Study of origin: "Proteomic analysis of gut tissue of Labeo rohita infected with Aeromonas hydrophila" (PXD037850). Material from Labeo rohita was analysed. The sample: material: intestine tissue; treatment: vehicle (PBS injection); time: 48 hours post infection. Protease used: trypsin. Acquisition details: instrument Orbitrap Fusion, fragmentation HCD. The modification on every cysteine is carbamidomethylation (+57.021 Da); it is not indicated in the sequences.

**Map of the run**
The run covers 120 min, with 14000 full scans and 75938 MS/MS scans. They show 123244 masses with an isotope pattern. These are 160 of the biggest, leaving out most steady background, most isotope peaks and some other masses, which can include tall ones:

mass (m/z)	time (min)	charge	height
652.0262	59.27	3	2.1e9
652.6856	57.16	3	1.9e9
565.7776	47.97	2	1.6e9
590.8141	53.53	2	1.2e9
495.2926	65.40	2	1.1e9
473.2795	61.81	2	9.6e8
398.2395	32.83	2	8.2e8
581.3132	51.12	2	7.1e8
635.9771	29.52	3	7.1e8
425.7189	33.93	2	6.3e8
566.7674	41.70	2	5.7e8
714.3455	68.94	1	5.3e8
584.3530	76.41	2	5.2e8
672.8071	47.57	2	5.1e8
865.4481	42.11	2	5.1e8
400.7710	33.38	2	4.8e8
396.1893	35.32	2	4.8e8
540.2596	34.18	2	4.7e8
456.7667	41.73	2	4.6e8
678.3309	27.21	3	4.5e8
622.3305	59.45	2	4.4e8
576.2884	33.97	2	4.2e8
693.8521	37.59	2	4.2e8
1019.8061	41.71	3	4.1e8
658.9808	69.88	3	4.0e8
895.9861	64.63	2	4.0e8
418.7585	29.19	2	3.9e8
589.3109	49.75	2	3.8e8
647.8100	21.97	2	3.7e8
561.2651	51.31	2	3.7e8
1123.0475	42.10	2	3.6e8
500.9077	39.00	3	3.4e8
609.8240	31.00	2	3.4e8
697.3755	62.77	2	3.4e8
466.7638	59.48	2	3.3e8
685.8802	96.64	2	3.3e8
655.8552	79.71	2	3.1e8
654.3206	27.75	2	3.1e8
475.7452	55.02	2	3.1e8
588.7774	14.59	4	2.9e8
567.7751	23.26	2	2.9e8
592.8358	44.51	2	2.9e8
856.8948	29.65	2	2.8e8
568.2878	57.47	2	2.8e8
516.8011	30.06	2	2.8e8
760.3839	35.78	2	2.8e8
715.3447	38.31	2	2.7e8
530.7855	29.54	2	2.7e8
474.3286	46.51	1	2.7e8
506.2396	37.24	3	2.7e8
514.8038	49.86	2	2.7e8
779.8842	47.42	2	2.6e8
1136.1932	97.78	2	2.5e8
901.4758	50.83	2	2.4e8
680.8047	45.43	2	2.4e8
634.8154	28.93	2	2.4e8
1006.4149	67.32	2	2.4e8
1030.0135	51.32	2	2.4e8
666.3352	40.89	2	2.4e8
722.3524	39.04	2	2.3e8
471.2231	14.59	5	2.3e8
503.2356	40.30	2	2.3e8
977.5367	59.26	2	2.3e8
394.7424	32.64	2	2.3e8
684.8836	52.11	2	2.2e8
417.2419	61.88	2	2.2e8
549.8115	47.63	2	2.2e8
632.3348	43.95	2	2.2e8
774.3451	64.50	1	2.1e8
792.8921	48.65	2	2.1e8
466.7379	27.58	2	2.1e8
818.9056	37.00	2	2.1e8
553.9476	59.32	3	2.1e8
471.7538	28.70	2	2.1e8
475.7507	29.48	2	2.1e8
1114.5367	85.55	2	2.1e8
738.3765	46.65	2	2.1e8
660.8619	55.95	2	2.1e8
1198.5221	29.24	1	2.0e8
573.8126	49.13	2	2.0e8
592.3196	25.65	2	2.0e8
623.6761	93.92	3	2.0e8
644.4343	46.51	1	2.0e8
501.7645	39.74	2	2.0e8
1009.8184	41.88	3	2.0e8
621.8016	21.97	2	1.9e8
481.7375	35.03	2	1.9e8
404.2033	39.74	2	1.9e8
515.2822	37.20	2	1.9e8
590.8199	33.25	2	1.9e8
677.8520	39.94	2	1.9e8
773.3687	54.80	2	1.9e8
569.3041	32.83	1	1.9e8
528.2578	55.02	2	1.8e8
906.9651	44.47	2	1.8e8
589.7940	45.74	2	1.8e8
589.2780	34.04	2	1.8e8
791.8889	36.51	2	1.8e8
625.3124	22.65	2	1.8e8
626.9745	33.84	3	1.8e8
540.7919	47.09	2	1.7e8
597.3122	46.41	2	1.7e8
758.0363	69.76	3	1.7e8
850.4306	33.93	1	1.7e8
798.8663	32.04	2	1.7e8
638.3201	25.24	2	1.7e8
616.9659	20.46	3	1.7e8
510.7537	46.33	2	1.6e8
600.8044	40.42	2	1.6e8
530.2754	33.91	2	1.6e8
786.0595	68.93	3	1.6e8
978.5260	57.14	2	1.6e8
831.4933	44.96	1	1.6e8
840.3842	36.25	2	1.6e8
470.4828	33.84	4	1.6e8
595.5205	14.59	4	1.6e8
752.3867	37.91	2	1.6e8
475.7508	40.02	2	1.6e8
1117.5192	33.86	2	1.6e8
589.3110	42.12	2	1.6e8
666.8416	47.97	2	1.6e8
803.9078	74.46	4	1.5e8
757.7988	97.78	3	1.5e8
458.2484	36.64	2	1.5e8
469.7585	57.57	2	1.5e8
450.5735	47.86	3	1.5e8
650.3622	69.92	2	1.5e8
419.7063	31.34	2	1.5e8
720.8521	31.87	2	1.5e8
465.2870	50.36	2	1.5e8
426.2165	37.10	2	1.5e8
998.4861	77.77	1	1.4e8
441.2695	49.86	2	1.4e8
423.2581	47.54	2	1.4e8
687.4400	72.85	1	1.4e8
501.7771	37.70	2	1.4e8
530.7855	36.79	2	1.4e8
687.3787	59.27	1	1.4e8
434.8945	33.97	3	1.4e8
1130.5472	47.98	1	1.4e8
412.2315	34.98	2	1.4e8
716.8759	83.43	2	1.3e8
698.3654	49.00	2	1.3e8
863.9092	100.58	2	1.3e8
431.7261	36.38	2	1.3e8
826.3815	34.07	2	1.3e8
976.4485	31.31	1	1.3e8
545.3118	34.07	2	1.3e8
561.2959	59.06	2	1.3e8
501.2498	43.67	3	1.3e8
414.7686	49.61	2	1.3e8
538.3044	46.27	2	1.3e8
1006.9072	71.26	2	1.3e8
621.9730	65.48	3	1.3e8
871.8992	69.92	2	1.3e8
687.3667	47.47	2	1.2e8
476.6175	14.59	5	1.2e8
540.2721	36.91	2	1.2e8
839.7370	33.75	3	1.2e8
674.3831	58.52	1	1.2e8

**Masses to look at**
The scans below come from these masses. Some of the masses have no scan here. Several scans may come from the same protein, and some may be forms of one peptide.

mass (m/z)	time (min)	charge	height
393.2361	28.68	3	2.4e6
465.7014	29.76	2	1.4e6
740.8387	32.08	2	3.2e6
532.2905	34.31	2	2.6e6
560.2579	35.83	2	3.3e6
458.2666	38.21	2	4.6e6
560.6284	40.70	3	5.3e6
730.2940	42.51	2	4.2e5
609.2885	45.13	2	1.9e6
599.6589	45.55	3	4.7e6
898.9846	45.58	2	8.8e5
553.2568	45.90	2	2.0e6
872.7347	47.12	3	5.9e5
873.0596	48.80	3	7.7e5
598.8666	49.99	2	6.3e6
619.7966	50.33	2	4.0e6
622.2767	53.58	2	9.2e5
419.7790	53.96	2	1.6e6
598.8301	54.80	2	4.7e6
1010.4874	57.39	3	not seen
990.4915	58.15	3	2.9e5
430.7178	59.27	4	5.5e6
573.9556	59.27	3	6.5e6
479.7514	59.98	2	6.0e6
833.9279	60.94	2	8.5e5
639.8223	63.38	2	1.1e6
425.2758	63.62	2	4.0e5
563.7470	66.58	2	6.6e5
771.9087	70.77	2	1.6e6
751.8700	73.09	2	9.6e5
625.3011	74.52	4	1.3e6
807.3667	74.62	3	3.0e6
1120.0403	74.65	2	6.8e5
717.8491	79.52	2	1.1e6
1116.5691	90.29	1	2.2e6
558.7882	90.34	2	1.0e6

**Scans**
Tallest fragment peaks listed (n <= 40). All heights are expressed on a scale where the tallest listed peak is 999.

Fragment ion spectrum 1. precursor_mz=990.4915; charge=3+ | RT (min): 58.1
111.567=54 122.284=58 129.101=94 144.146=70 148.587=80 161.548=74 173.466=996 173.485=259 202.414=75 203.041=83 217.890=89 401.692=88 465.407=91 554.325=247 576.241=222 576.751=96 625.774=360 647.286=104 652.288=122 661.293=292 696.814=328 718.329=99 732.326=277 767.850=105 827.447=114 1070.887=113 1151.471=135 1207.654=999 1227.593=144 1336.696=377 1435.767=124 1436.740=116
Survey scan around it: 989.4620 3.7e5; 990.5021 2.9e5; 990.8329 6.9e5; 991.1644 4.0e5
Peak labels: 1207.654 y12 | 1336.696 y13 | 625.774 b13 2+ | 696.814 b15 2+ | 661.293 b14 2+ | 732.326 b16 2+ | 554.325 y5 | 576.241 b12 2+ | 1151.471 b12 | 1435.767 y14 | 652.288 b14-H2O 2+ | 827.447 y8 | 767.850 b17 2+ | 129.101 y1-H2O
Suggested sequence: KSEN[+0.9840]NSSSSSAAVAAAAVEPSPVTTAPNPVK
How sure: about even, 40%
Could also be: KSENN[+0.9840]SSSSSAAVAAAAVEPSPVTTAPNPVK (about even, 40%); other (less likely, 20%)
Localization is not certain.
Protein: Adenosylhomocysteinase 3 (ROHU_021325, A0A498MUP4), if the peptide is right

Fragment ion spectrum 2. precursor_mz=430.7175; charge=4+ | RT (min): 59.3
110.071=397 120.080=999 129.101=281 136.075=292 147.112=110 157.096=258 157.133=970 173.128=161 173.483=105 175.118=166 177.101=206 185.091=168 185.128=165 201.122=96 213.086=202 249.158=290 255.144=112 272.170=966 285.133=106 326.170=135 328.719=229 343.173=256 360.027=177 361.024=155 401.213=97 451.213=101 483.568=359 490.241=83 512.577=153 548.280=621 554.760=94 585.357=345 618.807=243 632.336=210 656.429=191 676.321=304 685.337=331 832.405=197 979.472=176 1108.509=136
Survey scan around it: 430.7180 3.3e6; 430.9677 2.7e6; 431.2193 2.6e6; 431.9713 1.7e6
Peak labels: 120.080 Imm-F | 157.133 a2 | 272.170 y2 | 548.280 y4 | 110.071 Imm-H | 483.568 b12 3+ | 685.337 y5 | 676.321 y10 2+ | 157.096 internal SP-CO | 343.173 y5 2+ | 618.807 y9 2+ | 213.086 internal PD | 832.405 y6 | 979.472 y7 | 185.091 internal SP | 175.118 y1 | 185.128 b2 | 173.128 internal IS-CO | 512.577 y12 3+ | 1108.509 y8 | 255.144 y2-NH3 | 285.133 internal FH | 451.213 y10 3+ | 401.213 y3 | 201.122 internal IS | 554.760 y8 2+ | 490.241 y7 2+
Suggested sequence: AISPDKEFFHFEPR
How sure: almost certain, 99%
Protein: NAD(P) transhydrogenase, mitochondrial (ROHU_027523, A0A498MHD6)

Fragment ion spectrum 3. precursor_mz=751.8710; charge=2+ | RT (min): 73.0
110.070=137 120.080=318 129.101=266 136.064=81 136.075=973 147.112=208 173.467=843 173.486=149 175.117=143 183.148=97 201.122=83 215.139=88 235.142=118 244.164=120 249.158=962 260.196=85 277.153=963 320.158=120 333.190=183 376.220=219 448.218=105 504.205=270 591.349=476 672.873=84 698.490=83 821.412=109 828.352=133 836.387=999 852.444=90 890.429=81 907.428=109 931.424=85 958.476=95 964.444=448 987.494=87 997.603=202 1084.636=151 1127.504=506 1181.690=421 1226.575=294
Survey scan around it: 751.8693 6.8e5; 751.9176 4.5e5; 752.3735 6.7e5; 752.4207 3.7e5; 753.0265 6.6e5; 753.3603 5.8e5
Peak labels: 836.387 y7 | 136.075 Imm-Y | 277.153 b2 | 249.158 a2 | 1127.504 y10 | 964.444 y9 | 1226.575 y11 | 504.205 internal PGAYD | 129.101 y1-H2O | 376.220 b3 | 147.112 y1 | 333.190 y2 | 320.158 internal VYG | 907.428 y8 | 821.412 b8 | 448.218 y3
Suggested sequence: YLVYGAPGAYDWK
How sure: almost certain, 99%
Protein: Fibroblast growth factor receptor-like 1 (ROHU_005543, A0A498N205)

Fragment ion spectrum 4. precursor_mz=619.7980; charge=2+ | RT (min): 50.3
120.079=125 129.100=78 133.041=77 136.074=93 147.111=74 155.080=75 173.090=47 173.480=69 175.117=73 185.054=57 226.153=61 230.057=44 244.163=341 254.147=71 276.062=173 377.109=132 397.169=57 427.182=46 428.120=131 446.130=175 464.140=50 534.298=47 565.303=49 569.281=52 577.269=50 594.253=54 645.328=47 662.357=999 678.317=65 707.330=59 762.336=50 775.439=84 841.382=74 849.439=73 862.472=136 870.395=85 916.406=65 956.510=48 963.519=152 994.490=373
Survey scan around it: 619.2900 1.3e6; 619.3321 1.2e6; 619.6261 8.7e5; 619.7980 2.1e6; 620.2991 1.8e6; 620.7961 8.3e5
Peak labels: 662.357 y6 | 446.130 b4-H2O | 276.062 b2 | 963.519 y9 | 862.472 y8 | 377.109 b3 | 136.074 Imm-Y | 775.439 y7 | 133.041 a1 | 155.080 internal PG | 175.117 y1 | 254.147 internal PGV | 464.140 b4 | 565.303 y5 | 645.328 y6-NH3
Suggested sequence: CDTSIPGVYAR
How sure: almost certain, 99%
Protein: Chymotrypsin B (H4Q32_001479, A0ABQ8MI91)

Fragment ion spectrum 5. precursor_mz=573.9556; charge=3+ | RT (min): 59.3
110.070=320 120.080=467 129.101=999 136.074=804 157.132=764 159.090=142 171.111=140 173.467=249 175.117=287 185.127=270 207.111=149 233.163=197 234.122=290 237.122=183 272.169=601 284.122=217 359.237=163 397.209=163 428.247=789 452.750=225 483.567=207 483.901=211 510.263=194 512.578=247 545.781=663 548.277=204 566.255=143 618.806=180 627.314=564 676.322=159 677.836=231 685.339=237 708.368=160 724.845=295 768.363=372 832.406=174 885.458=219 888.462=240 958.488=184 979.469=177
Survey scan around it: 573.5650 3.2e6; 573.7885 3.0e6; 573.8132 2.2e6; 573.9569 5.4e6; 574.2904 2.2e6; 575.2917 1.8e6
Same neutral mass as scan 2, in a different charge state and at about the same time. The peaks in common include scan 2's y2, y4, y5, y6, y7, y9 2+, y10 2+ and y12 3+.
Peak labels: 157.132 a2 | 272.169 y2 | 120.080 Imm-F | 768.363 y12 2+ | 110.070 Imm-H | 724.845 b12 2+ | 175.117 y1 | 185.127 b2 | 512.578 y12 3+ | 685.339 y5 | 483.901 y11 3+ isotope | 483.567 y11 3+ | 548.277 y4 | 618.806 y9 2+ | 979.469 y7 | 832.406 y6 | 676.322 y10 2+
Suggested sequence: AISPDKEFFHFEPR
How sure: almost certain, 99%
Protein: NAD(P) transhydrogenase, mitochondrial (ROHU_027523, A0A498MHD6)

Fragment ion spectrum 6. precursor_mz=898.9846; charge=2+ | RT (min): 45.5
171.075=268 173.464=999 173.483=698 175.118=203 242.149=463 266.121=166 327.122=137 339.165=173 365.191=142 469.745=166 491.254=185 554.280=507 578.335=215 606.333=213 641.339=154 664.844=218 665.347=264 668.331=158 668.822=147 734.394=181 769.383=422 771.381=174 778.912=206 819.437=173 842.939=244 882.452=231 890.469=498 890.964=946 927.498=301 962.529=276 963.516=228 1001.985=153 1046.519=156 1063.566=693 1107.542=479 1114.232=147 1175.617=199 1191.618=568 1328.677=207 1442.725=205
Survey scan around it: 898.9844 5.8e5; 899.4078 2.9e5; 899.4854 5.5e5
Peak labels: 890.964 prec-NH3 2+ isotope | 1063.566 y10 | 1191.618 y11 | 890.469 prec-NH3 2+ | 242.149 b2 | 962.529 y9 | 665.347 y12 2+ isotope | 664.844 y12 2+ | 578.335 a5 | 606.333 b5 | 1328.677 y12 | 1442.725 y13 | 175.118 y1 | 1175.617 b11-H2O | 491.254 y4 | 734.394 b6 | 365.191 internal LNH
Suggested sequence: LQLNHQTGSLTITNTR
How sure: almost certain, 99%
Protein: Transposable element Tc1 transposase (H4Q32_000705, A0ABQ8LL45)

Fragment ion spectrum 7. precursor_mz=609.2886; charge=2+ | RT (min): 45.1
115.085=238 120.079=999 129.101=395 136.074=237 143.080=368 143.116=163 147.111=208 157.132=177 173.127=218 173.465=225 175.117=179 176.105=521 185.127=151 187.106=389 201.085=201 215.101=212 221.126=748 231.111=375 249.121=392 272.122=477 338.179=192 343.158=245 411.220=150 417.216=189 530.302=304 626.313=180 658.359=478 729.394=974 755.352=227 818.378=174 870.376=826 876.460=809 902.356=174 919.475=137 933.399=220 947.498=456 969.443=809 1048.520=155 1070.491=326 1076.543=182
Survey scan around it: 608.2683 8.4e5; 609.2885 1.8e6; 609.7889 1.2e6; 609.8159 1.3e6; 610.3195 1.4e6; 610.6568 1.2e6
Peak labels: 120.079 Imm-F | 870.376 y7 | 969.443 y8 | 221.126 a2 | 129.101 y1-H2O | 249.121 b2 | 231.111 b2-H2O | 1070.491 y9 | 136.074 Imm-Y | 755.352 y6 | 147.111 y1 | 626.313 y5 | 411.220 y3
Suggested sequence: FTVDETNYTK
How sure: almost certain, 99%
Protein: 1,2-dihydroxy-3-keto-5-methylthiopentene dioxygenase (H4Q32_011528, A0ABQ8LVV5)
Probably co-isolated: AAEAFAQLNQR [z=2] - 143.080 b2 | 175.117 y1 | 272.122 b3 | 343.158 b4 | 417.216 y3 | 530.302 y4 | 658.359 y5 | 729.394 y6 | 876.460 y7 | 947.498 y8 | 1076.543 y9

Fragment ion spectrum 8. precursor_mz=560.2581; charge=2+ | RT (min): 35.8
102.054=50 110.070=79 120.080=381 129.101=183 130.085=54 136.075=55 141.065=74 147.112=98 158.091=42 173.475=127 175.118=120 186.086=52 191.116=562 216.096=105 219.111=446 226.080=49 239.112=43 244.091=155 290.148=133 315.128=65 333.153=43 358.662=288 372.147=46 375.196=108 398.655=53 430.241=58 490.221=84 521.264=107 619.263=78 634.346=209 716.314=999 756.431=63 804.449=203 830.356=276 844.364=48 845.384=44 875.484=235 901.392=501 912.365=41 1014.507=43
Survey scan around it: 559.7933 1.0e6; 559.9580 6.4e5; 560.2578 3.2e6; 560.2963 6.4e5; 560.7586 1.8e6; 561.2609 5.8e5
Peak labels: 716.314 y6 | 191.116 a2 | 901.392 y8 | 219.111 b2 | 120.080 Imm-F | 358.662 y6 2+ | 830.356 y7 | 290.148 b3 | 175.118 y1 | 375.196 y3 | 490.221 y4 | 619.263 y5 | 186.086 internal AN | 102.054 Imm-E | 333.153 internal FAN | 158.091 y1-NH3
Suggested sequence: AFANPEDAER
How sure: almost certain, 99%
Protein: Ubiquitin carboxyl-terminal hydrolase (ROHU_030684, A0A498LY55)

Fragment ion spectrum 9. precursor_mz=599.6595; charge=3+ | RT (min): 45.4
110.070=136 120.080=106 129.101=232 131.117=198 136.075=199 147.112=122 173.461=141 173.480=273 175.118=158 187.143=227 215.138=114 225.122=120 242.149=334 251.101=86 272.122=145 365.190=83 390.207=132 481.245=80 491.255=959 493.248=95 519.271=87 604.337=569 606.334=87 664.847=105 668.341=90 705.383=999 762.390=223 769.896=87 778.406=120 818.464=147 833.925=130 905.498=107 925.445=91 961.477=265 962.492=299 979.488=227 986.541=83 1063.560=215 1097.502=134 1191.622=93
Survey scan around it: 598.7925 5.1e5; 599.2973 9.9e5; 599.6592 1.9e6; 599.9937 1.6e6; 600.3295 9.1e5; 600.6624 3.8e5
The same neutral mass as scan 6, in a different charge state and at about the same time. Recurring here: scan 6's b2, b5, y1, y4, y10, y11 and y12 2+.
Peak labels: 705.383 y6 | 491.255 y4 | 604.337 y5 | 242.149 b2 | 961.477 b9-H2O | 187.143 internal LT-CO | 979.488 b9 | 1063.560 y10 | 175.118 y1 | 818.464 y7 | 110.070 Imm-H | 390.207 y3 | 833.925 y15-NH3 2+ | 225.122 b2-NH3 | 778.406 y14 2+ | 215.138 internal LT | 905.498 y8 | 664.847 y12 2+ | 493.248 internal QLNH | 1191.622 y11 | 769.896 y14-NH3 2+ | 519.271 y14 3+ | 606.334 b5 | 365.190 internal LNH | 481.245 b9-H2O 2+
Suggested sequence: LQLNHQTGSLTITNTR
How sure: almost certain, 99%
Protein: Transposable element Tc1 transposase (H4Q32_000705, A0ABQ8LL45)

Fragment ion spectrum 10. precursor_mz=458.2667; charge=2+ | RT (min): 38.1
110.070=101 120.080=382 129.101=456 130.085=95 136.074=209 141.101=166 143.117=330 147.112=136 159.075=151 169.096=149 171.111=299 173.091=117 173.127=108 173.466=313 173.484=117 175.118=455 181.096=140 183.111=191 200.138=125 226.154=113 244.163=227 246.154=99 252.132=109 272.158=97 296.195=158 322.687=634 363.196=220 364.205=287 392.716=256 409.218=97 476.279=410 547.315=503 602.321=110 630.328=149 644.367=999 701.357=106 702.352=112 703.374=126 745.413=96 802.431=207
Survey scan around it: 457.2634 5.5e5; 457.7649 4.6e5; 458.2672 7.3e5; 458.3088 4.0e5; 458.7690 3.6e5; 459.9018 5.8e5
Peak labels: 644.367 b7 | 322.687 y6 2+ | 175.118 y1 | 244.163 a3 | 272.158 b3
Suggested sequence: TLGLGTTPR
How sure: less likely, 35%
Could also be: other (more likely than not, 65%)
Protein: NHS-like protein 2 (H4Q32_001247, A0ABQ8MHR0), if the peptide is right

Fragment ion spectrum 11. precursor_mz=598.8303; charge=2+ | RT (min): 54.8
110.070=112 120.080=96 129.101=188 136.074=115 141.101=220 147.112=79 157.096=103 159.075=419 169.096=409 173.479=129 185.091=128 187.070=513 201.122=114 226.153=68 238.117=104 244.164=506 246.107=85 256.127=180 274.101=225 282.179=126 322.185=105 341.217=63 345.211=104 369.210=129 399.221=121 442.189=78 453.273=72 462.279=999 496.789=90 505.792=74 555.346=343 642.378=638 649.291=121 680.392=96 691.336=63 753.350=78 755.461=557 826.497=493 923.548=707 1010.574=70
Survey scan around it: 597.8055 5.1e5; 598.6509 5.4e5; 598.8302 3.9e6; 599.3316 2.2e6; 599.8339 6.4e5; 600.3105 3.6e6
Peak labels: 462.279 y9 2+ | 923.548 y9 | 642.378 y6 | 755.461 y7 | 187.070 b2 | 244.164 y2 | 826.497 y8 | 159.075 a2 | 169.096 internal PA | 555.346 y5 | 274.101 b3 | 141.101 internal PA-CO | 129.101 y1-H2O | 256.127 internal ASP | 369.210 internal SPAI | 185.091 internal SP | 282.179 internal PAI | 399.221 internal SPLT | 201.122 internal IS | 238.117 internal ASP-H2O | 345.211 y3 | 157.096 internal SP-CO | 496.789 y10-H2O 2+ | 246.107 a3 | 147.112 y1 | 442.189 b5 | 505.792 y10 2+ | 453.273 y9-H2O 2+ | 1010.574 y10 | 226.153 y2-H2O
Suggested sequence: DASPAISPLTPK
How sure: almost certain, 99%
Protein: Adenosylhomocysteinase 3 (ROHU_021325, A0A498MUP4)

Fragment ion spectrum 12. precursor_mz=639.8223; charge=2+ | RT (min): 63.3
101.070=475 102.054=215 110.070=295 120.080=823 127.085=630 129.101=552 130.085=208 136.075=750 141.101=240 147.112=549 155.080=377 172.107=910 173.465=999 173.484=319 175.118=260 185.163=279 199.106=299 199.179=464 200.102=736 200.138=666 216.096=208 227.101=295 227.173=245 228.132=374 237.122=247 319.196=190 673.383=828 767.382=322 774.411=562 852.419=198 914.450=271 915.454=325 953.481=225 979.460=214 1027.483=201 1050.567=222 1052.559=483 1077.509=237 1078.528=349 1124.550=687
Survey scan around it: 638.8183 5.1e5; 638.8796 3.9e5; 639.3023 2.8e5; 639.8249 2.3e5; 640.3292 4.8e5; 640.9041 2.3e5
Peak labels: 120.080 Imm-F | 1124.550 y10 | 127.085 a2 | 129.101 y1-H2O | 147.112 y1 | 155.080 b2 | 102.054 Imm-E | 130.085 y1-NH3
Suggested sequence: GPPFFVSGEDVK
How sure: about even, 60%
Could also be: other (about even, 40%)
Protein: thiopurine S-methyltransferase (ROHU_020774, A0A498NAT0), if the peptide is right

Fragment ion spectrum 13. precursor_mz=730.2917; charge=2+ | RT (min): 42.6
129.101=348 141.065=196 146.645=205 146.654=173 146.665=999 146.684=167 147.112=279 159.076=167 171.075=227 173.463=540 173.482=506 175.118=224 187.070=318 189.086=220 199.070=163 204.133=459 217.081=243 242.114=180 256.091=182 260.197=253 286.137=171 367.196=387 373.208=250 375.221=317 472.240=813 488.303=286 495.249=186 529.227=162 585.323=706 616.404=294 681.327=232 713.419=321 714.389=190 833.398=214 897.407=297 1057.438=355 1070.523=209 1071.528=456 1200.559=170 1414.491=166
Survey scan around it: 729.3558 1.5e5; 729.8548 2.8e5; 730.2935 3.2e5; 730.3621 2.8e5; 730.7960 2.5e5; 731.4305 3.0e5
Peak labels: 204.133 y2 | 367.196 y3 | 1057.438 y8 | 129.101 y1-H2O | 187.070 b2 | 897.407 y7 | 147.112 y1 | 681.327 y5 | 495.249 y4 | 256.091 b3-H2O | 159.076 a2 | 529.227 y8 2+
Suggested sequence: ADSECSEWQYGK
How sure: almost certain, 99%
Protein: Diacylglycerol kinase (ROHU_022533, A0A498N004)

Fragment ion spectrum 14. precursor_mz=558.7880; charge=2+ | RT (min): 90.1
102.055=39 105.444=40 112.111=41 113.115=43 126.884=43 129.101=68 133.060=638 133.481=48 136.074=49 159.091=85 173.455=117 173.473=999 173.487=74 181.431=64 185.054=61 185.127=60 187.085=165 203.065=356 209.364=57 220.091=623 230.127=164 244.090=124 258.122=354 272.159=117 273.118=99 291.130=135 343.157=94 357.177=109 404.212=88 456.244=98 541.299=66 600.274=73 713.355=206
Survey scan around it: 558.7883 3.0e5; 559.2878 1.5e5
Peak labels: 133.060 y1 | 220.091 y2 | 203.065 y2-NH3 | 258.122 b2 | 713.355 b6 | 230.127 a2 | 291.130 y3 | 244.090 internal DQ | 272.159 internal LAS | 273.118 y3-H2O | 456.244 internal VDQI | 343.157 internal VDQ | 404.212 y4 | 159.091 Imm-W | 600.274 b5 | 185.127 internal LA
Suggested sequence: AWVDQILASN
How sure: almost certain, 99%
Protein: Chymotrypsin B (H4Q32_001479, A0ABQ8MI91)

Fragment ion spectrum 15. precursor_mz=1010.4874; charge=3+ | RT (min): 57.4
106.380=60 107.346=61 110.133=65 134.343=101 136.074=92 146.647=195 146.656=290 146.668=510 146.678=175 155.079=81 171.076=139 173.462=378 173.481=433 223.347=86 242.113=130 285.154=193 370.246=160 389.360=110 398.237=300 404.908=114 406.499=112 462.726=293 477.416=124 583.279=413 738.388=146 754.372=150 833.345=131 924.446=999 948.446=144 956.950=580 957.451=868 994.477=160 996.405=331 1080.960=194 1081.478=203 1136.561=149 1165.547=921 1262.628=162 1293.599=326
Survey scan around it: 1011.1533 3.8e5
Peak labels: nothing assigned
Suggested sequence: no reliable match

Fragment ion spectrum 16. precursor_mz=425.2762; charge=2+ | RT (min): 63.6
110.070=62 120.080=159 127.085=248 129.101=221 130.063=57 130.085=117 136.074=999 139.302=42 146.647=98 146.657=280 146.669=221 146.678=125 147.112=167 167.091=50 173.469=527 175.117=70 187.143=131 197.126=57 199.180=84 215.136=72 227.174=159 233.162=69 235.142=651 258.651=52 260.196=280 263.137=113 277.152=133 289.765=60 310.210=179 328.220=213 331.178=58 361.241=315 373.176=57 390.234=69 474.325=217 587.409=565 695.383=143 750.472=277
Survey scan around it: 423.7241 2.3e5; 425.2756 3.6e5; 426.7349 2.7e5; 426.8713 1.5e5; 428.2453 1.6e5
Peak labels: 136.074 Imm-Y | 235.142 a2 | 587.409 y5 | 361.241 y3 | 260.196 y2 | 750.472 y6 | 129.101 y1-H2O | 474.325 y4 | 328.220 internal LLT | 310.210 internal LLT-H2O | 147.112 y1 | 227.174 internal LL | 277.152 internal YL | 187.143 internal LT-CO | 130.085 y1-NH3 | 263.137 b2 | 199.180 internal LL-CO | 215.136 internal LT | 390.234 internal YLL | 197.126 internal LT-H2O
Suggested sequence: VYLLTLK
How sure: almost certain, 99%
Protein: thiopurine S-methyltransferase (ROHU_020774, A0A498NAT0)

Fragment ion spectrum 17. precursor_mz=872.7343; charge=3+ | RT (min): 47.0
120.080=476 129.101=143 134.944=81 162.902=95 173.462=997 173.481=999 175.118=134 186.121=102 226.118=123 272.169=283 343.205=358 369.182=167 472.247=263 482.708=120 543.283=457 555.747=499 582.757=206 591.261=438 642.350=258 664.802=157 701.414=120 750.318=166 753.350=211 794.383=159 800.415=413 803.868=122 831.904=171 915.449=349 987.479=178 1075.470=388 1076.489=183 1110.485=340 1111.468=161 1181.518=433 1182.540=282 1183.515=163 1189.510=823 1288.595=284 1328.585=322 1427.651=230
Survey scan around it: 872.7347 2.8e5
Peak labels: 1189.510 y11 | 555.747 b10 2+ | 120.080 Imm-F | 543.283 y5 | 591.261 b11 2+ | 1181.518 b11 | 800.415 y8 | 1075.470 y10 | 343.205 y3 | 915.449 y9 | 1110.485 b10 | 1328.585 b12 | 1288.595 y12 | 272.169 y2 | 472.247 y4 | 642.350 y6 | 1427.651 b13 | 753.350 b6 | 582.757 b11-NH3 2+ | 369.182 b3 | 664.802 b12 2+ | 175.118 y1 | 482.708 b9-NH3 2+
Suggested sequence: RPDQQQNGGEAFVNCDGTVAEAPR
How sure: almost certain, 99%
Protein: Adenosylhomocysteinase 3 (ROHU_021325, A0A498MUP4)

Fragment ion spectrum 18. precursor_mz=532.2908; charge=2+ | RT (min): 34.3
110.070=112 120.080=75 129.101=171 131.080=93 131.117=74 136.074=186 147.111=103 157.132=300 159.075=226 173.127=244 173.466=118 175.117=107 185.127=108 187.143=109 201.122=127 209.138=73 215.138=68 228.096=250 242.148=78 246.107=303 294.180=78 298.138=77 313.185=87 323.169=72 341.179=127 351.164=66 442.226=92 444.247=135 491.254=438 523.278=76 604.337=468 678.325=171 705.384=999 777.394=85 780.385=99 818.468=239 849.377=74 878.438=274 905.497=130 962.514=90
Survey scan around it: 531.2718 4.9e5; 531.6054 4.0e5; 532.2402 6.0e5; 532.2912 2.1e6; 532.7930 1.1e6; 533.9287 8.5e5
Relative to scan 6, this peptide measures about 733.39 Da lighter. Recurring here: that scan's y1, y4 and y9.
Peak labels: 705.384 y6 | 604.337 y5 | 491.254 y4 | 246.107 b3 | 228.096 b3-H2O | 173.127 internal SL-CO | 818.468 y7 | 159.075 b2 | 444.247 y8-H2O 2+ | 905.497 y8 | 341.179 b4-H2O | 201.122 internal SL | 187.143 internal LT-CO | 175.117 y1 | 131.080 a2 | 442.226 b5-H2O | 962.514 y9 | 523.278 prec-H2O 2+ | 215.138 internal LT
Suggested sequence: TGSLTITNTR
How sure: almost certain, 99%
Protein: Transposable element Tc1 transposase (H4Q32_000705, A0ABQ8LL45)

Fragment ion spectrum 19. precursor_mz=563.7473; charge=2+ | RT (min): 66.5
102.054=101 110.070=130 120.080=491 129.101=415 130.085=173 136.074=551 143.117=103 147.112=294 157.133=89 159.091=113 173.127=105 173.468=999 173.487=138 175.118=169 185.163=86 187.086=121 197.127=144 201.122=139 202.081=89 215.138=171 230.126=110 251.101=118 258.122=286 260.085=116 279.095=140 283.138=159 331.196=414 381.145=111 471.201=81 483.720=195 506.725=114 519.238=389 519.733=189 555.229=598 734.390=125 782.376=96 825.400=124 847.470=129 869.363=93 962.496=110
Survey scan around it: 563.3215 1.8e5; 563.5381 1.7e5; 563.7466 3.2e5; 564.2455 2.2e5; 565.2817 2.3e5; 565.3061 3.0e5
Peak labels: nothing assigned
Suggested sequence: unidentified

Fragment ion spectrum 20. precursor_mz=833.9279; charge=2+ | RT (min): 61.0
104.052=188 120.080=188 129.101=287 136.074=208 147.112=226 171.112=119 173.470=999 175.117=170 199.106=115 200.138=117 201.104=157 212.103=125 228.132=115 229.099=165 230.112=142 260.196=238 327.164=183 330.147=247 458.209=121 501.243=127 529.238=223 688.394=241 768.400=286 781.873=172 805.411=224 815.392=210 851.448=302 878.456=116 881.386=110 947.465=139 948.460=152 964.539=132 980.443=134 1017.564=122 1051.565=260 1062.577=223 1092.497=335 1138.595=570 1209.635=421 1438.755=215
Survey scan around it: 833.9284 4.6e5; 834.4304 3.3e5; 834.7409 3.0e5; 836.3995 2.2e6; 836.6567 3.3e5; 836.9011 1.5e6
Peak labels: 1138.595 y10 | 1209.635 y11 | 851.448 y7 | 129.101 y1-H2O | 768.400 y14 2+ | 1051.565 y9 | 330.147 b3 | 688.394 y6 | 260.196 y2 | 147.112 y1 | 529.238 b5 | 1438.755 y13 | 136.074 Imm-Y | 104.052 Imm-M | 327.164 internal PTQ | 229.099 b2 | 201.104 a2 | 230.112 internal TQ | 964.539 y8 | 501.243 a5 | 212.103 internal TQ-H2O | 458.209 b4 | 171.112 internal PT-CO | 200.138 internal NI-CO | 228.132 internal NI | 199.106 internal PT
Suggested sequence: MPTQASSLYSNNIIK
How sure: almost certain, 99%
Protein: NAD(P) transhydrogenase, mitochondrial (ROHU_027523, A0A498MHD6)

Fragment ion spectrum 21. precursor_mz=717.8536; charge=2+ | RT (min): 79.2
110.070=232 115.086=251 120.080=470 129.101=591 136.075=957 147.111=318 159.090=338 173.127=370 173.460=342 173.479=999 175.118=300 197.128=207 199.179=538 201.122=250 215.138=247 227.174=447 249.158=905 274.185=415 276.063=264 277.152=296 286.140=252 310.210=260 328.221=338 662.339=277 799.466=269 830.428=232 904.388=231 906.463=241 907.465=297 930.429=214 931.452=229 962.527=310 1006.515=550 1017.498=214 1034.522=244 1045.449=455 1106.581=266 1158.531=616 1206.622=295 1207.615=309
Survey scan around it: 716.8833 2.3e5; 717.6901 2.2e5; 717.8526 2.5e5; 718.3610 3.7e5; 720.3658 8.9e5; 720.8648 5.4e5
Peak labels: 136.075 Imm-Y | 249.158 a2 | 1158.531 y10 | 120.080 Imm-F | 1045.449 y9 | 274.185 y2 | 175.118 y1 | 277.152 b2 | 286.140 internal LDG | 930.429 y8
Suggested sequence: YILDGSSYFDVR
How sure: more likely than not, 65%
Could also be: other (less likely, 35%)
Protein: 1,2-dihydroxy-3-keto-5-methylthiopentene dioxygenase (H4Q32_011528, A0ABQ8LVV5), if the peptide is right

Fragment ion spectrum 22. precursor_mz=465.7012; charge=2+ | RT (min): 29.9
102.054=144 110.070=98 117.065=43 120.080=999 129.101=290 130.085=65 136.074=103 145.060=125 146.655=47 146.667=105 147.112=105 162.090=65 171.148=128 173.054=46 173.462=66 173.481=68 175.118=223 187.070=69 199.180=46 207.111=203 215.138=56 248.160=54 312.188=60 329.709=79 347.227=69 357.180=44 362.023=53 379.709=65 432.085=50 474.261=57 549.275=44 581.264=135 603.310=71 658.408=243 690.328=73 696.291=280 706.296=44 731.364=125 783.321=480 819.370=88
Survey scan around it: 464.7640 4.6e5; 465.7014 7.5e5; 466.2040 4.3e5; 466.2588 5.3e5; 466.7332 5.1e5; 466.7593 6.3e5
Peak labels: 120.080 Imm-F | 783.321 y6 | 696.291 y5 | 175.118 y1 | 207.111 a2 | 581.264 y4 | 136.074 Imm-Y
Suggested sequence: FSDDQYR
How sure: more likely than not, 75%
Could also be: other (less likely, 25%)
Protein: NAD(P) transhydrogenase, mitochondrial (ROHU_027523, A0A498MHD6), if the peptide is right

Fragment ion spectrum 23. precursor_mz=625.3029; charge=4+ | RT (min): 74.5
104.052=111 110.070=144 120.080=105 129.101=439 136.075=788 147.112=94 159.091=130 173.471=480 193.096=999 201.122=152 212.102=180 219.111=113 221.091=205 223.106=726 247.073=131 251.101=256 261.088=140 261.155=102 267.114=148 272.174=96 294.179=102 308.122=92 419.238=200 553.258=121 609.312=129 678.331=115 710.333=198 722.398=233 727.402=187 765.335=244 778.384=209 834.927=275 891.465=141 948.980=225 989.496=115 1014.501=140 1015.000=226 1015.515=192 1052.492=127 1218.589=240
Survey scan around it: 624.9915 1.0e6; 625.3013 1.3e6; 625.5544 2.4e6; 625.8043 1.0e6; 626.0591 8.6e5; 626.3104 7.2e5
Peak labels: 193.096 a2 | 136.075 Imm-Y | 223.106 internal YS-CO | 129.101 y1-H2O | 834.927 y14 2+ | 251.101 internal YS | 765.335 y6 | 1218.589 y10 | 1015.000 y17 2+ isotope | 948.980 y16 2+ | 778.384 y13 2+ | 221.091 b2 | 201.122 internal TV | 110.070 Imm-H | 891.465 y15 2+ | 1014.501 y17 2+ | 247.073 internal MD | 553.258 y4 | 678.331 y11 2+ | 104.052 Imm-M | 261.155 y2 | 147.112 y1 | 308.122 b3
Suggested sequence: GYSYMDIITVHPDKLPDYENK
How sure: almost certain, 99%
Protein: 1,2-dihydroxy-3-keto-5-methylthiopentene dioxygenase (H4Q32_011528, A0ABQ8LVV5)

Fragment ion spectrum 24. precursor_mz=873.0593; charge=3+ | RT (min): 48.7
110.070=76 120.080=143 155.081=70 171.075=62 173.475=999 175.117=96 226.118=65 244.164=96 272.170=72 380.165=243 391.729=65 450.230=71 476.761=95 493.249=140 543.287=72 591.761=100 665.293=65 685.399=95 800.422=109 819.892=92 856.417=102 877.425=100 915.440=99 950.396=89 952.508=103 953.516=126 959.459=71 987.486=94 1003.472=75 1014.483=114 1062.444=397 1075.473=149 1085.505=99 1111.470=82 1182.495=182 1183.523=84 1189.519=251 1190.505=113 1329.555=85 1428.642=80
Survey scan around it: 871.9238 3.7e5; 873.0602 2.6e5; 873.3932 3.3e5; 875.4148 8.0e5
Compared with scan 17, the neutral mass is about 0.97 Da heavier. The peaks in common include that scan's y1, y2, y5, y8, y9, y10 and y11. Shifted by that mass, divided by the ion's charge: that scan's b10 to 1111.470, b11 to 1182.495, b11 2+ to 591.761, b12 to 1329.555, b12 2+ to 665.293.
Peak labels: 1189.519 y11 | 1182.495 b11 | 1075.473 y10 | 120.080 Imm-F | 800.422 y8 | 591.761 b11 2+ | 915.440 y9 | 175.117 y1 | 1329.555 b12 | 1111.470 b10 | 1428.642 b13 | 543.287 y5 | 272.170 y2 | 665.293 b12 2+
Suggested sequence: RPDQQQN[+0.9840]GGEAFVNCDGTVAEAPR
How sure: more likely than not, 80%
Could also be: other (less likely, 20%)
Protein: Adenosylhomocysteinase 3 (ROHU_021325, A0A498MUP4), if the peptide is right

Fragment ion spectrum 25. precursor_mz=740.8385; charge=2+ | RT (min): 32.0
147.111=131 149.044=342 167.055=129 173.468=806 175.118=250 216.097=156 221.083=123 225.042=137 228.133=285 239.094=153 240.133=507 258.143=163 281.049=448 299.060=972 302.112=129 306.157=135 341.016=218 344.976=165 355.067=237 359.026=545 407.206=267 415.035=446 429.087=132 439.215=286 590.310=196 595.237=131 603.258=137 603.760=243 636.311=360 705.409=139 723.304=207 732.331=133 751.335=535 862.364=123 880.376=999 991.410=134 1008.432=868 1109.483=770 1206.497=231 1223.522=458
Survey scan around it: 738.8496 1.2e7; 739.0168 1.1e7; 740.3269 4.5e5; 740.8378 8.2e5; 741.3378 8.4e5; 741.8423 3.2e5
Peak labels: 880.376 y7 | 1008.432 y8 | 1109.483 y9 | 751.335 y6 | 240.133 b3-H2O | 1223.522 y10 | 636.311 y5 | 228.133 internal LN | 407.206 y3 | 175.118 y1 | 1206.497 y10-NH3 | 258.143 b3 | 216.097 internal NT | 603.258 y10-H2O 2+ | 306.157 y2 | 991.410 y8-NH3 | 862.364 y7-H2O
Suggested sequence: GSLNTQEDTQTMR
How sure: almost certain, 99%
Protein: Chymotrypsin B (H4Q32_001479, A0ABQ8MI91)

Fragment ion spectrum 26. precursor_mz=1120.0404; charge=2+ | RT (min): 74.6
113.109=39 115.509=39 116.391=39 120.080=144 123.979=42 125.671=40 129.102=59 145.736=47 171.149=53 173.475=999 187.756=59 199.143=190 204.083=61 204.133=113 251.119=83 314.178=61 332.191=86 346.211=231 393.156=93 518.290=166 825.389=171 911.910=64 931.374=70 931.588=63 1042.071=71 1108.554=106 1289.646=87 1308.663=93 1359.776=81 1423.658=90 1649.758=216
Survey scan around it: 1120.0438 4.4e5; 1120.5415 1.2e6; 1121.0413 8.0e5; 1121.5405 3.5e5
Peak labels: 346.211 b3 | 199.143 b2 | 518.290 y5 | 120.080 Imm-F | 204.133 y2 | 1108.554 y10 | 393.156 internal FMN | 1289.646 y12-H2O | 332.191 y3 | 314.178 y3-H2O | 129.102 y1-H2O | 171.149 a2
Suggested sequence: VVFMNPEDAQGYQELSVQGK
How sure: highly likely, 90%
Protein: Fibroblast growth factor receptor-like 1 (ROHU_005543, A0A498N205)

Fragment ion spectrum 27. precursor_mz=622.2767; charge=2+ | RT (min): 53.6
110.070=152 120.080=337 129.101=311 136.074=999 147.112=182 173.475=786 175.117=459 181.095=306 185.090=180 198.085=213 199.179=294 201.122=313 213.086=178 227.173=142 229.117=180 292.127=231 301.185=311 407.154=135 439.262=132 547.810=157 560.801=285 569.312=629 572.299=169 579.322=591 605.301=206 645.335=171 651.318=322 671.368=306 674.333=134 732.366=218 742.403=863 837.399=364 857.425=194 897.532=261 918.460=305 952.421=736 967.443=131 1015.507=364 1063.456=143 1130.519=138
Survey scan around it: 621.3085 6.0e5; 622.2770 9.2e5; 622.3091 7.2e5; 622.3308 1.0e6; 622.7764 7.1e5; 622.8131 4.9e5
Peak labels: 136.074 Imm-Y | 952.421 y7 | 175.117 y1 | 837.399 y6 | 120.080 Imm-F | 651.318 y5 | 292.127 b2 | 1063.456 y8-NH3 | 407.154 b3
Suggested sequence: YQDWSFQNR
How sure: almost certain, 99%
Protein: Fibroblast growth factor receptor-like 1 (ROHU_005543, A0A498N205)

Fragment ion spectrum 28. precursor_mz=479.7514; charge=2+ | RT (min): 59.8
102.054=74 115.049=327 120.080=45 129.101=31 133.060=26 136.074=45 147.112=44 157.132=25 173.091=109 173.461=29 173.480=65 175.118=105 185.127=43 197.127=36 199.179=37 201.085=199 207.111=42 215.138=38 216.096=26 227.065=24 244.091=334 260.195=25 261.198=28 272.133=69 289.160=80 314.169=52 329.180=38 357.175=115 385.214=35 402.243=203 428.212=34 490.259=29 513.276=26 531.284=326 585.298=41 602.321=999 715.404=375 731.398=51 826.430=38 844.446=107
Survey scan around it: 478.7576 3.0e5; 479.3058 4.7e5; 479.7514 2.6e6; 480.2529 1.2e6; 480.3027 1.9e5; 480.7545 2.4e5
Peak labels: 602.321 y5 | 715.404 y6 | 244.091 b2 | 531.284 y4 | 357.175 b3 | 844.446 y7 | 175.118 y1 | 102.054 Imm-E | 272.133 y2-H2O | 314.169 internal EIA | 185.127 internal IA | 585.298 y5-NH3 | 826.430 y7-H2O | 329.180 a3 | 385.214 y3-H2O | 428.212 b4 | 513.276 y4-H2O | 216.096 a2 | 157.132 internal IA-CO | 227.065 b2-NH3
Suggested sequence: NEIAQIDR
How sure: about even, 40%
Could also be: NEIQAIDR (less likely, 35%); other (less likely, 25%)
The order of two neighbouring residues is in doubt.

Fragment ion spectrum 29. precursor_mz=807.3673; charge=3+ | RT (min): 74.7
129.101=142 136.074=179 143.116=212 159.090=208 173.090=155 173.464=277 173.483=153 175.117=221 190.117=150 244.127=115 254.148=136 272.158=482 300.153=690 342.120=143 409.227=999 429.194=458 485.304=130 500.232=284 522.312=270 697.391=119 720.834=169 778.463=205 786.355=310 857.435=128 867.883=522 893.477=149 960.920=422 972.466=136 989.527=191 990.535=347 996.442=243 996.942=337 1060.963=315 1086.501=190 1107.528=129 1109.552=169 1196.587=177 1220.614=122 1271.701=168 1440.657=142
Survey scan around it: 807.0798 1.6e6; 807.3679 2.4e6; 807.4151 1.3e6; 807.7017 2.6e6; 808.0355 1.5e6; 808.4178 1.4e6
Peak labels: 409.227 y3 | 300.153 b3 | 867.883 y14 2+ | 272.158 a3 | 429.194 b4 | 960.920 y15 2+ | 996.942 y16 2+ isotope | 1060.963 y17 2+ | 786.355 y13 2+ | 500.232 b5 | 522.312 y4 | 996.442 y16 2+ | 175.117 y1 | 159.090 Imm-W | 778.463 y6 | 136.074 Imm-Y | 1196.587 y10 | 1109.552 y9 | 720.834 y12 2+ | 893.477 y7 | 1440.657 y12
Suggested sequence: [+42.0106]-SGIEAWYMDESSEDQKLPHR
How sure: almost certain, 99%
Protein: 1,2-dihydroxy-3-keto-5-methylthiopentene dioxygenase (H4Q32_011528, A0ABQ8LVV5)

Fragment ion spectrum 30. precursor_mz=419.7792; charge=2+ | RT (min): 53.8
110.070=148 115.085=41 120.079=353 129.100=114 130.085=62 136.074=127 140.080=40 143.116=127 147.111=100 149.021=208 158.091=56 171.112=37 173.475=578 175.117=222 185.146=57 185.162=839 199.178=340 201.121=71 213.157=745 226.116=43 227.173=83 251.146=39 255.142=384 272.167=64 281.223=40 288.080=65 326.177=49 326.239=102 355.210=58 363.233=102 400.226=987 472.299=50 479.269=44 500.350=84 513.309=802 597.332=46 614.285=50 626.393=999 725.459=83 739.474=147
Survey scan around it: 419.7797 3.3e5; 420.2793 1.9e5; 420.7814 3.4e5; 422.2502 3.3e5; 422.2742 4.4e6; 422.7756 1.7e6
Peak labels: 626.393 y6 | 400.226 y4 | 185.162 a2 | 513.309 y5 | 213.157 b2 | 255.142 y2-NH3 | 199.178 internal LL-CO | 175.117 y1 | 739.474 y7 | 143.116 internal IG-CO | 326.239 b3 | 227.173 internal LL | 272.167 y2 | 158.091 y1-NH3 | 326.177 y3-NH3 | 226.116 internal GAP | 171.112 internal IG
Suggested sequence: VLLIGAPR
How sure: almost certain, 99%
Protein: a variant or close relative of Fibroblast growth factor receptor-like 1 (ROHU_005543, A0A498N205)

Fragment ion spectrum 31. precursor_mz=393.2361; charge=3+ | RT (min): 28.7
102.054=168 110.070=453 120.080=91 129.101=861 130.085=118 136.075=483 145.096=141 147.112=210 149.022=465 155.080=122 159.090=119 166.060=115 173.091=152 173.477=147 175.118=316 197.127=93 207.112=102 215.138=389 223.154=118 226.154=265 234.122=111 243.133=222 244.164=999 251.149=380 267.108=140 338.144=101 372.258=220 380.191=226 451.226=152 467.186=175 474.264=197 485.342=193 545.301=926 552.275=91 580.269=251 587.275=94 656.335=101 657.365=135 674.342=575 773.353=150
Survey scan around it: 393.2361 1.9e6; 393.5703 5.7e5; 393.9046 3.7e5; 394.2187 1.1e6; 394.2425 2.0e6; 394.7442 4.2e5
Peak labels: 244.164 y2 | 129.101 y1-H2O | 110.070 Imm-H | 251.149 b2 | 226.154 y2-H2O | 580.269 b5 | 380.191 b3 | 372.258 y3 | 147.112 y1 | 485.342 y4 | 467.186 internal HEAE | 102.054 Imm-E | 451.226 b4 | 130.085 y1-NH3 | 223.154 a2 | 338.144 internal HEA | 552.275 a5
Suggested sequence: LHEAELLKPK
How sure: almost certain, 99%
Protein: NAD(P) transhydrogenase, mitochondrial (ROHU_027523, A0A498MHD6)

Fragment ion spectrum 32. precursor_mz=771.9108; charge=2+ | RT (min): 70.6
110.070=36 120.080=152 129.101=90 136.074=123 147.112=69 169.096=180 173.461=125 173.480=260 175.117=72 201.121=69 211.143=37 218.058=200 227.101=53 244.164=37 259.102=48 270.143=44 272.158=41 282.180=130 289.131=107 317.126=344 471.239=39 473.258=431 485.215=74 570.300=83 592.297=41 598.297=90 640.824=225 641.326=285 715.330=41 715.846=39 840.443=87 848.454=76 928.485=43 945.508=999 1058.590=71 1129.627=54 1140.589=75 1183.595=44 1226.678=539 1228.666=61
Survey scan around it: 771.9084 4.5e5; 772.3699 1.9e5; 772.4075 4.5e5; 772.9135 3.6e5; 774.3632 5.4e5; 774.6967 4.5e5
Peak labels: 945.508 y9 | 1226.678 y12 | 473.258 y9 2+ | 317.126 b3 | 218.058 b2 | 169.096 internal PA | 282.180 internal PAI | 136.074 Imm-Y | 289.131 a3 | 598.297 b6 | 570.300 a6 | 848.454 y8 | 485.215 b5 | 175.117 y1 | 1058.590 y10 | 1129.627 y11 | 928.485 y9-NH3 | 211.143 internal IP
Suggested sequence: CGVPAIPPVVSGYAR
How sure: almost certain, 99%
Protein: Chymotrypsin B (H4Q32_001479, A0ABQ8MI91)

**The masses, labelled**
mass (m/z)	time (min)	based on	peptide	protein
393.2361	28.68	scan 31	LHEAELLKPK	NAD(P) transhydrogenase, mitochondrial (A0A498MHD6)
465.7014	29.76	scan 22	FSDDQYR (uncertain)	NAD(P) transhydrogenase, mitochondrial (A0A498MHD6), if the peptide is right
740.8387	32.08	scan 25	GSLNTQEDTQTMR	Chymotrypsin B (A0ABQ8MI91)
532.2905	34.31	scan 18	TGSLTITNTR	Transposable element Tc1 transposase (A0ABQ8LL45)
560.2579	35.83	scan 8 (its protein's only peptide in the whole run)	AFANPEDAER	Ubiquitin carboxyl-terminal hydrolase (A0A498LY55) (rests on one peptide)
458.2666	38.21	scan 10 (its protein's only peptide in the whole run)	TLGLGTTPR (only a guess)	NHS-like protein 2 (A0ABQ8MHR0), if the peptide is right (rests on one peptide)
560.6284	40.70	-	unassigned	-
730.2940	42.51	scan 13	ADSECSEWQYGK	Diacylglycerol kinase (A0A498N004)
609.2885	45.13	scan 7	FTVDETNYTK	1,2-dihydroxy-3-keto-5-methylthiopentene dioxygenase (A0ABQ8LVV5)
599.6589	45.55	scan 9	LQLNHQTGSLTITNTR	Transposable element Tc1 transposase (A0ABQ8LL45)
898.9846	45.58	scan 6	LQLNHQTGSLTITNTR	Transposable element Tc1 transposase (A0ABQ8LL45)
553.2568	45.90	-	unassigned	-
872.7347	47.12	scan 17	RPDQQQNGGEAFVNCDGTVAEAPR	Adenosylhomocysteinase 3 (A0A498MUP4)
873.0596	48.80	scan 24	RPDQQQN[+0.9840]GGEAFVNCDGTVAEAPR (uncertain)	Adenosylhomocysteinase 3 (A0A498MUP4), if the peptide is right
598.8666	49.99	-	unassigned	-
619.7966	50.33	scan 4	CDTSIPGVYAR	Chymotrypsin B (A0ABQ8MI91)
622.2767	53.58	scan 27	YQDWSFQNR	Fibroblast growth factor receptor-like 1 (A0A498N205)
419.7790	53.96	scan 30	VLLIGAPR	a variant or close relative of Fibroblast growth factor receptor-like 1 (A0A498N205)
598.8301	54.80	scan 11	DASPAISPLTPK	Adenosylhomocysteinase 3 (A0A498MUP4)
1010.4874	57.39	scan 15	unassigned	-
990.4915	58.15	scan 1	KSEN[+0.9840]NSSSSSAAVAAAAVEPSPVTTAPNPVK (only a guess)	Adenosylhomocysteinase 3 (A0A498MUP4), if the peptide is right
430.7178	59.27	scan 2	AISPDKEFFHFEPR	NAD(P) transhydrogenase, mitochondrial (A0A498MHD6)
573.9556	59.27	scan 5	AISPDKEFFHFEPR	NAD(P) transhydrogenase, mitochondrial (A0A498MHD6)
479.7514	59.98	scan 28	NEIAQIDR (only a guess)	-
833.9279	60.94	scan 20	MPTQASSLYSNNIIK	NAD(P) transhydrogenase, mitochondrial (A0A498MHD6)
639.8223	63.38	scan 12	GPPFFVSGEDVK (uncertain)	thiopurine S-methyltransferase (A0A498NAT0), if the peptide is right
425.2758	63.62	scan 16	VYLLTLK	thiopurine S-methyltransferase (A0A498NAT0)
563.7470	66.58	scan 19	unassigned	-
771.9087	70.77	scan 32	CGVPAIPPVVSGYAR	Chymotrypsin B (A0ABQ8MI91)
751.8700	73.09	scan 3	YLVYGAPGAYDWK	Fibroblast growth factor receptor-like 1 (A0A498N205)
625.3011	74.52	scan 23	GYSYMDIITVHPDKLPDYENK	1,2-dihydroxy-3-keto-5-methylthiopentene dioxygenase (A0ABQ8LVV5)
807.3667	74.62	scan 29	[+42.0106]-SGIEAWYMDESSEDQKLPHR	1,2-dihydroxy-3-keto-5-methylthiopentene dioxygenase (A0ABQ8LVV5)
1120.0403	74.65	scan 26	VVFMNPEDAQGYQELSVQGK	Fibroblast growth factor receptor-like 1 (A0A498N205)
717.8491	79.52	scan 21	YILDGSSYFDVR (uncertain)	1,2-dihydroxy-3-keto-5-methylthiopentene dioxygenase (A0ABQ8LVV5), if the peptide is right
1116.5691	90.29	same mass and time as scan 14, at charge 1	AWVDQILASN	Chymotrypsin B (A0ABQ8MI91)
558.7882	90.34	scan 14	AWVDQILASN	Chymotrypsin B (A0ABQ8MI91)

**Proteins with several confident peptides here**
- Scans 2, 5, 20 and 31: 3 peptides of NAD(P) transhydrogenase, mitochondrial (ROHU_027523, A0A498MHD6). These scans cover residues 118-127, 359-373 and 377-390 of its 1044 residues. Scan 22 may belong here too.
- Scans 3, 26, 27 and 30: 4 peptides of Fibroblast growth factor receptor-like 1 (ROHU_005543, A0A498N205) or of its close relatives.
- Scans 4, 14, 25 and 32: 4 peptides of Chymotrypsin B (H4Q32_001479, A0ABQ8MI91). These scans cover residues 19-33, 92-104, 240-250 and 256-265 of its 265 residues.
- Scans 6, 9 and 18: 2 peptides of Transposable element Tc1 transposase (H4Q32_000705, A0ABQ8LL45). These scans cover residues 166-181 of its 322 residues.
- Scans 7, 23 and 29: 3 peptides of 1,2-dihydroxy-3-keto-5-methylthiopentene dioxygenase (H4Q32_011528, A0ABQ8LVV5). These scans cover residues 2-21, 62-82 and 137-146 of its 180 residues. Scan 21 may belong here too.
- Scans 11 and 17: 2 peptides of Adenosylhomocysteinase 3 (ROHU_021325, A0A498MUP4). These scans cover residues 22-33 and 77-100 of its 142 residues. Scans 1 and 24 may belong here too.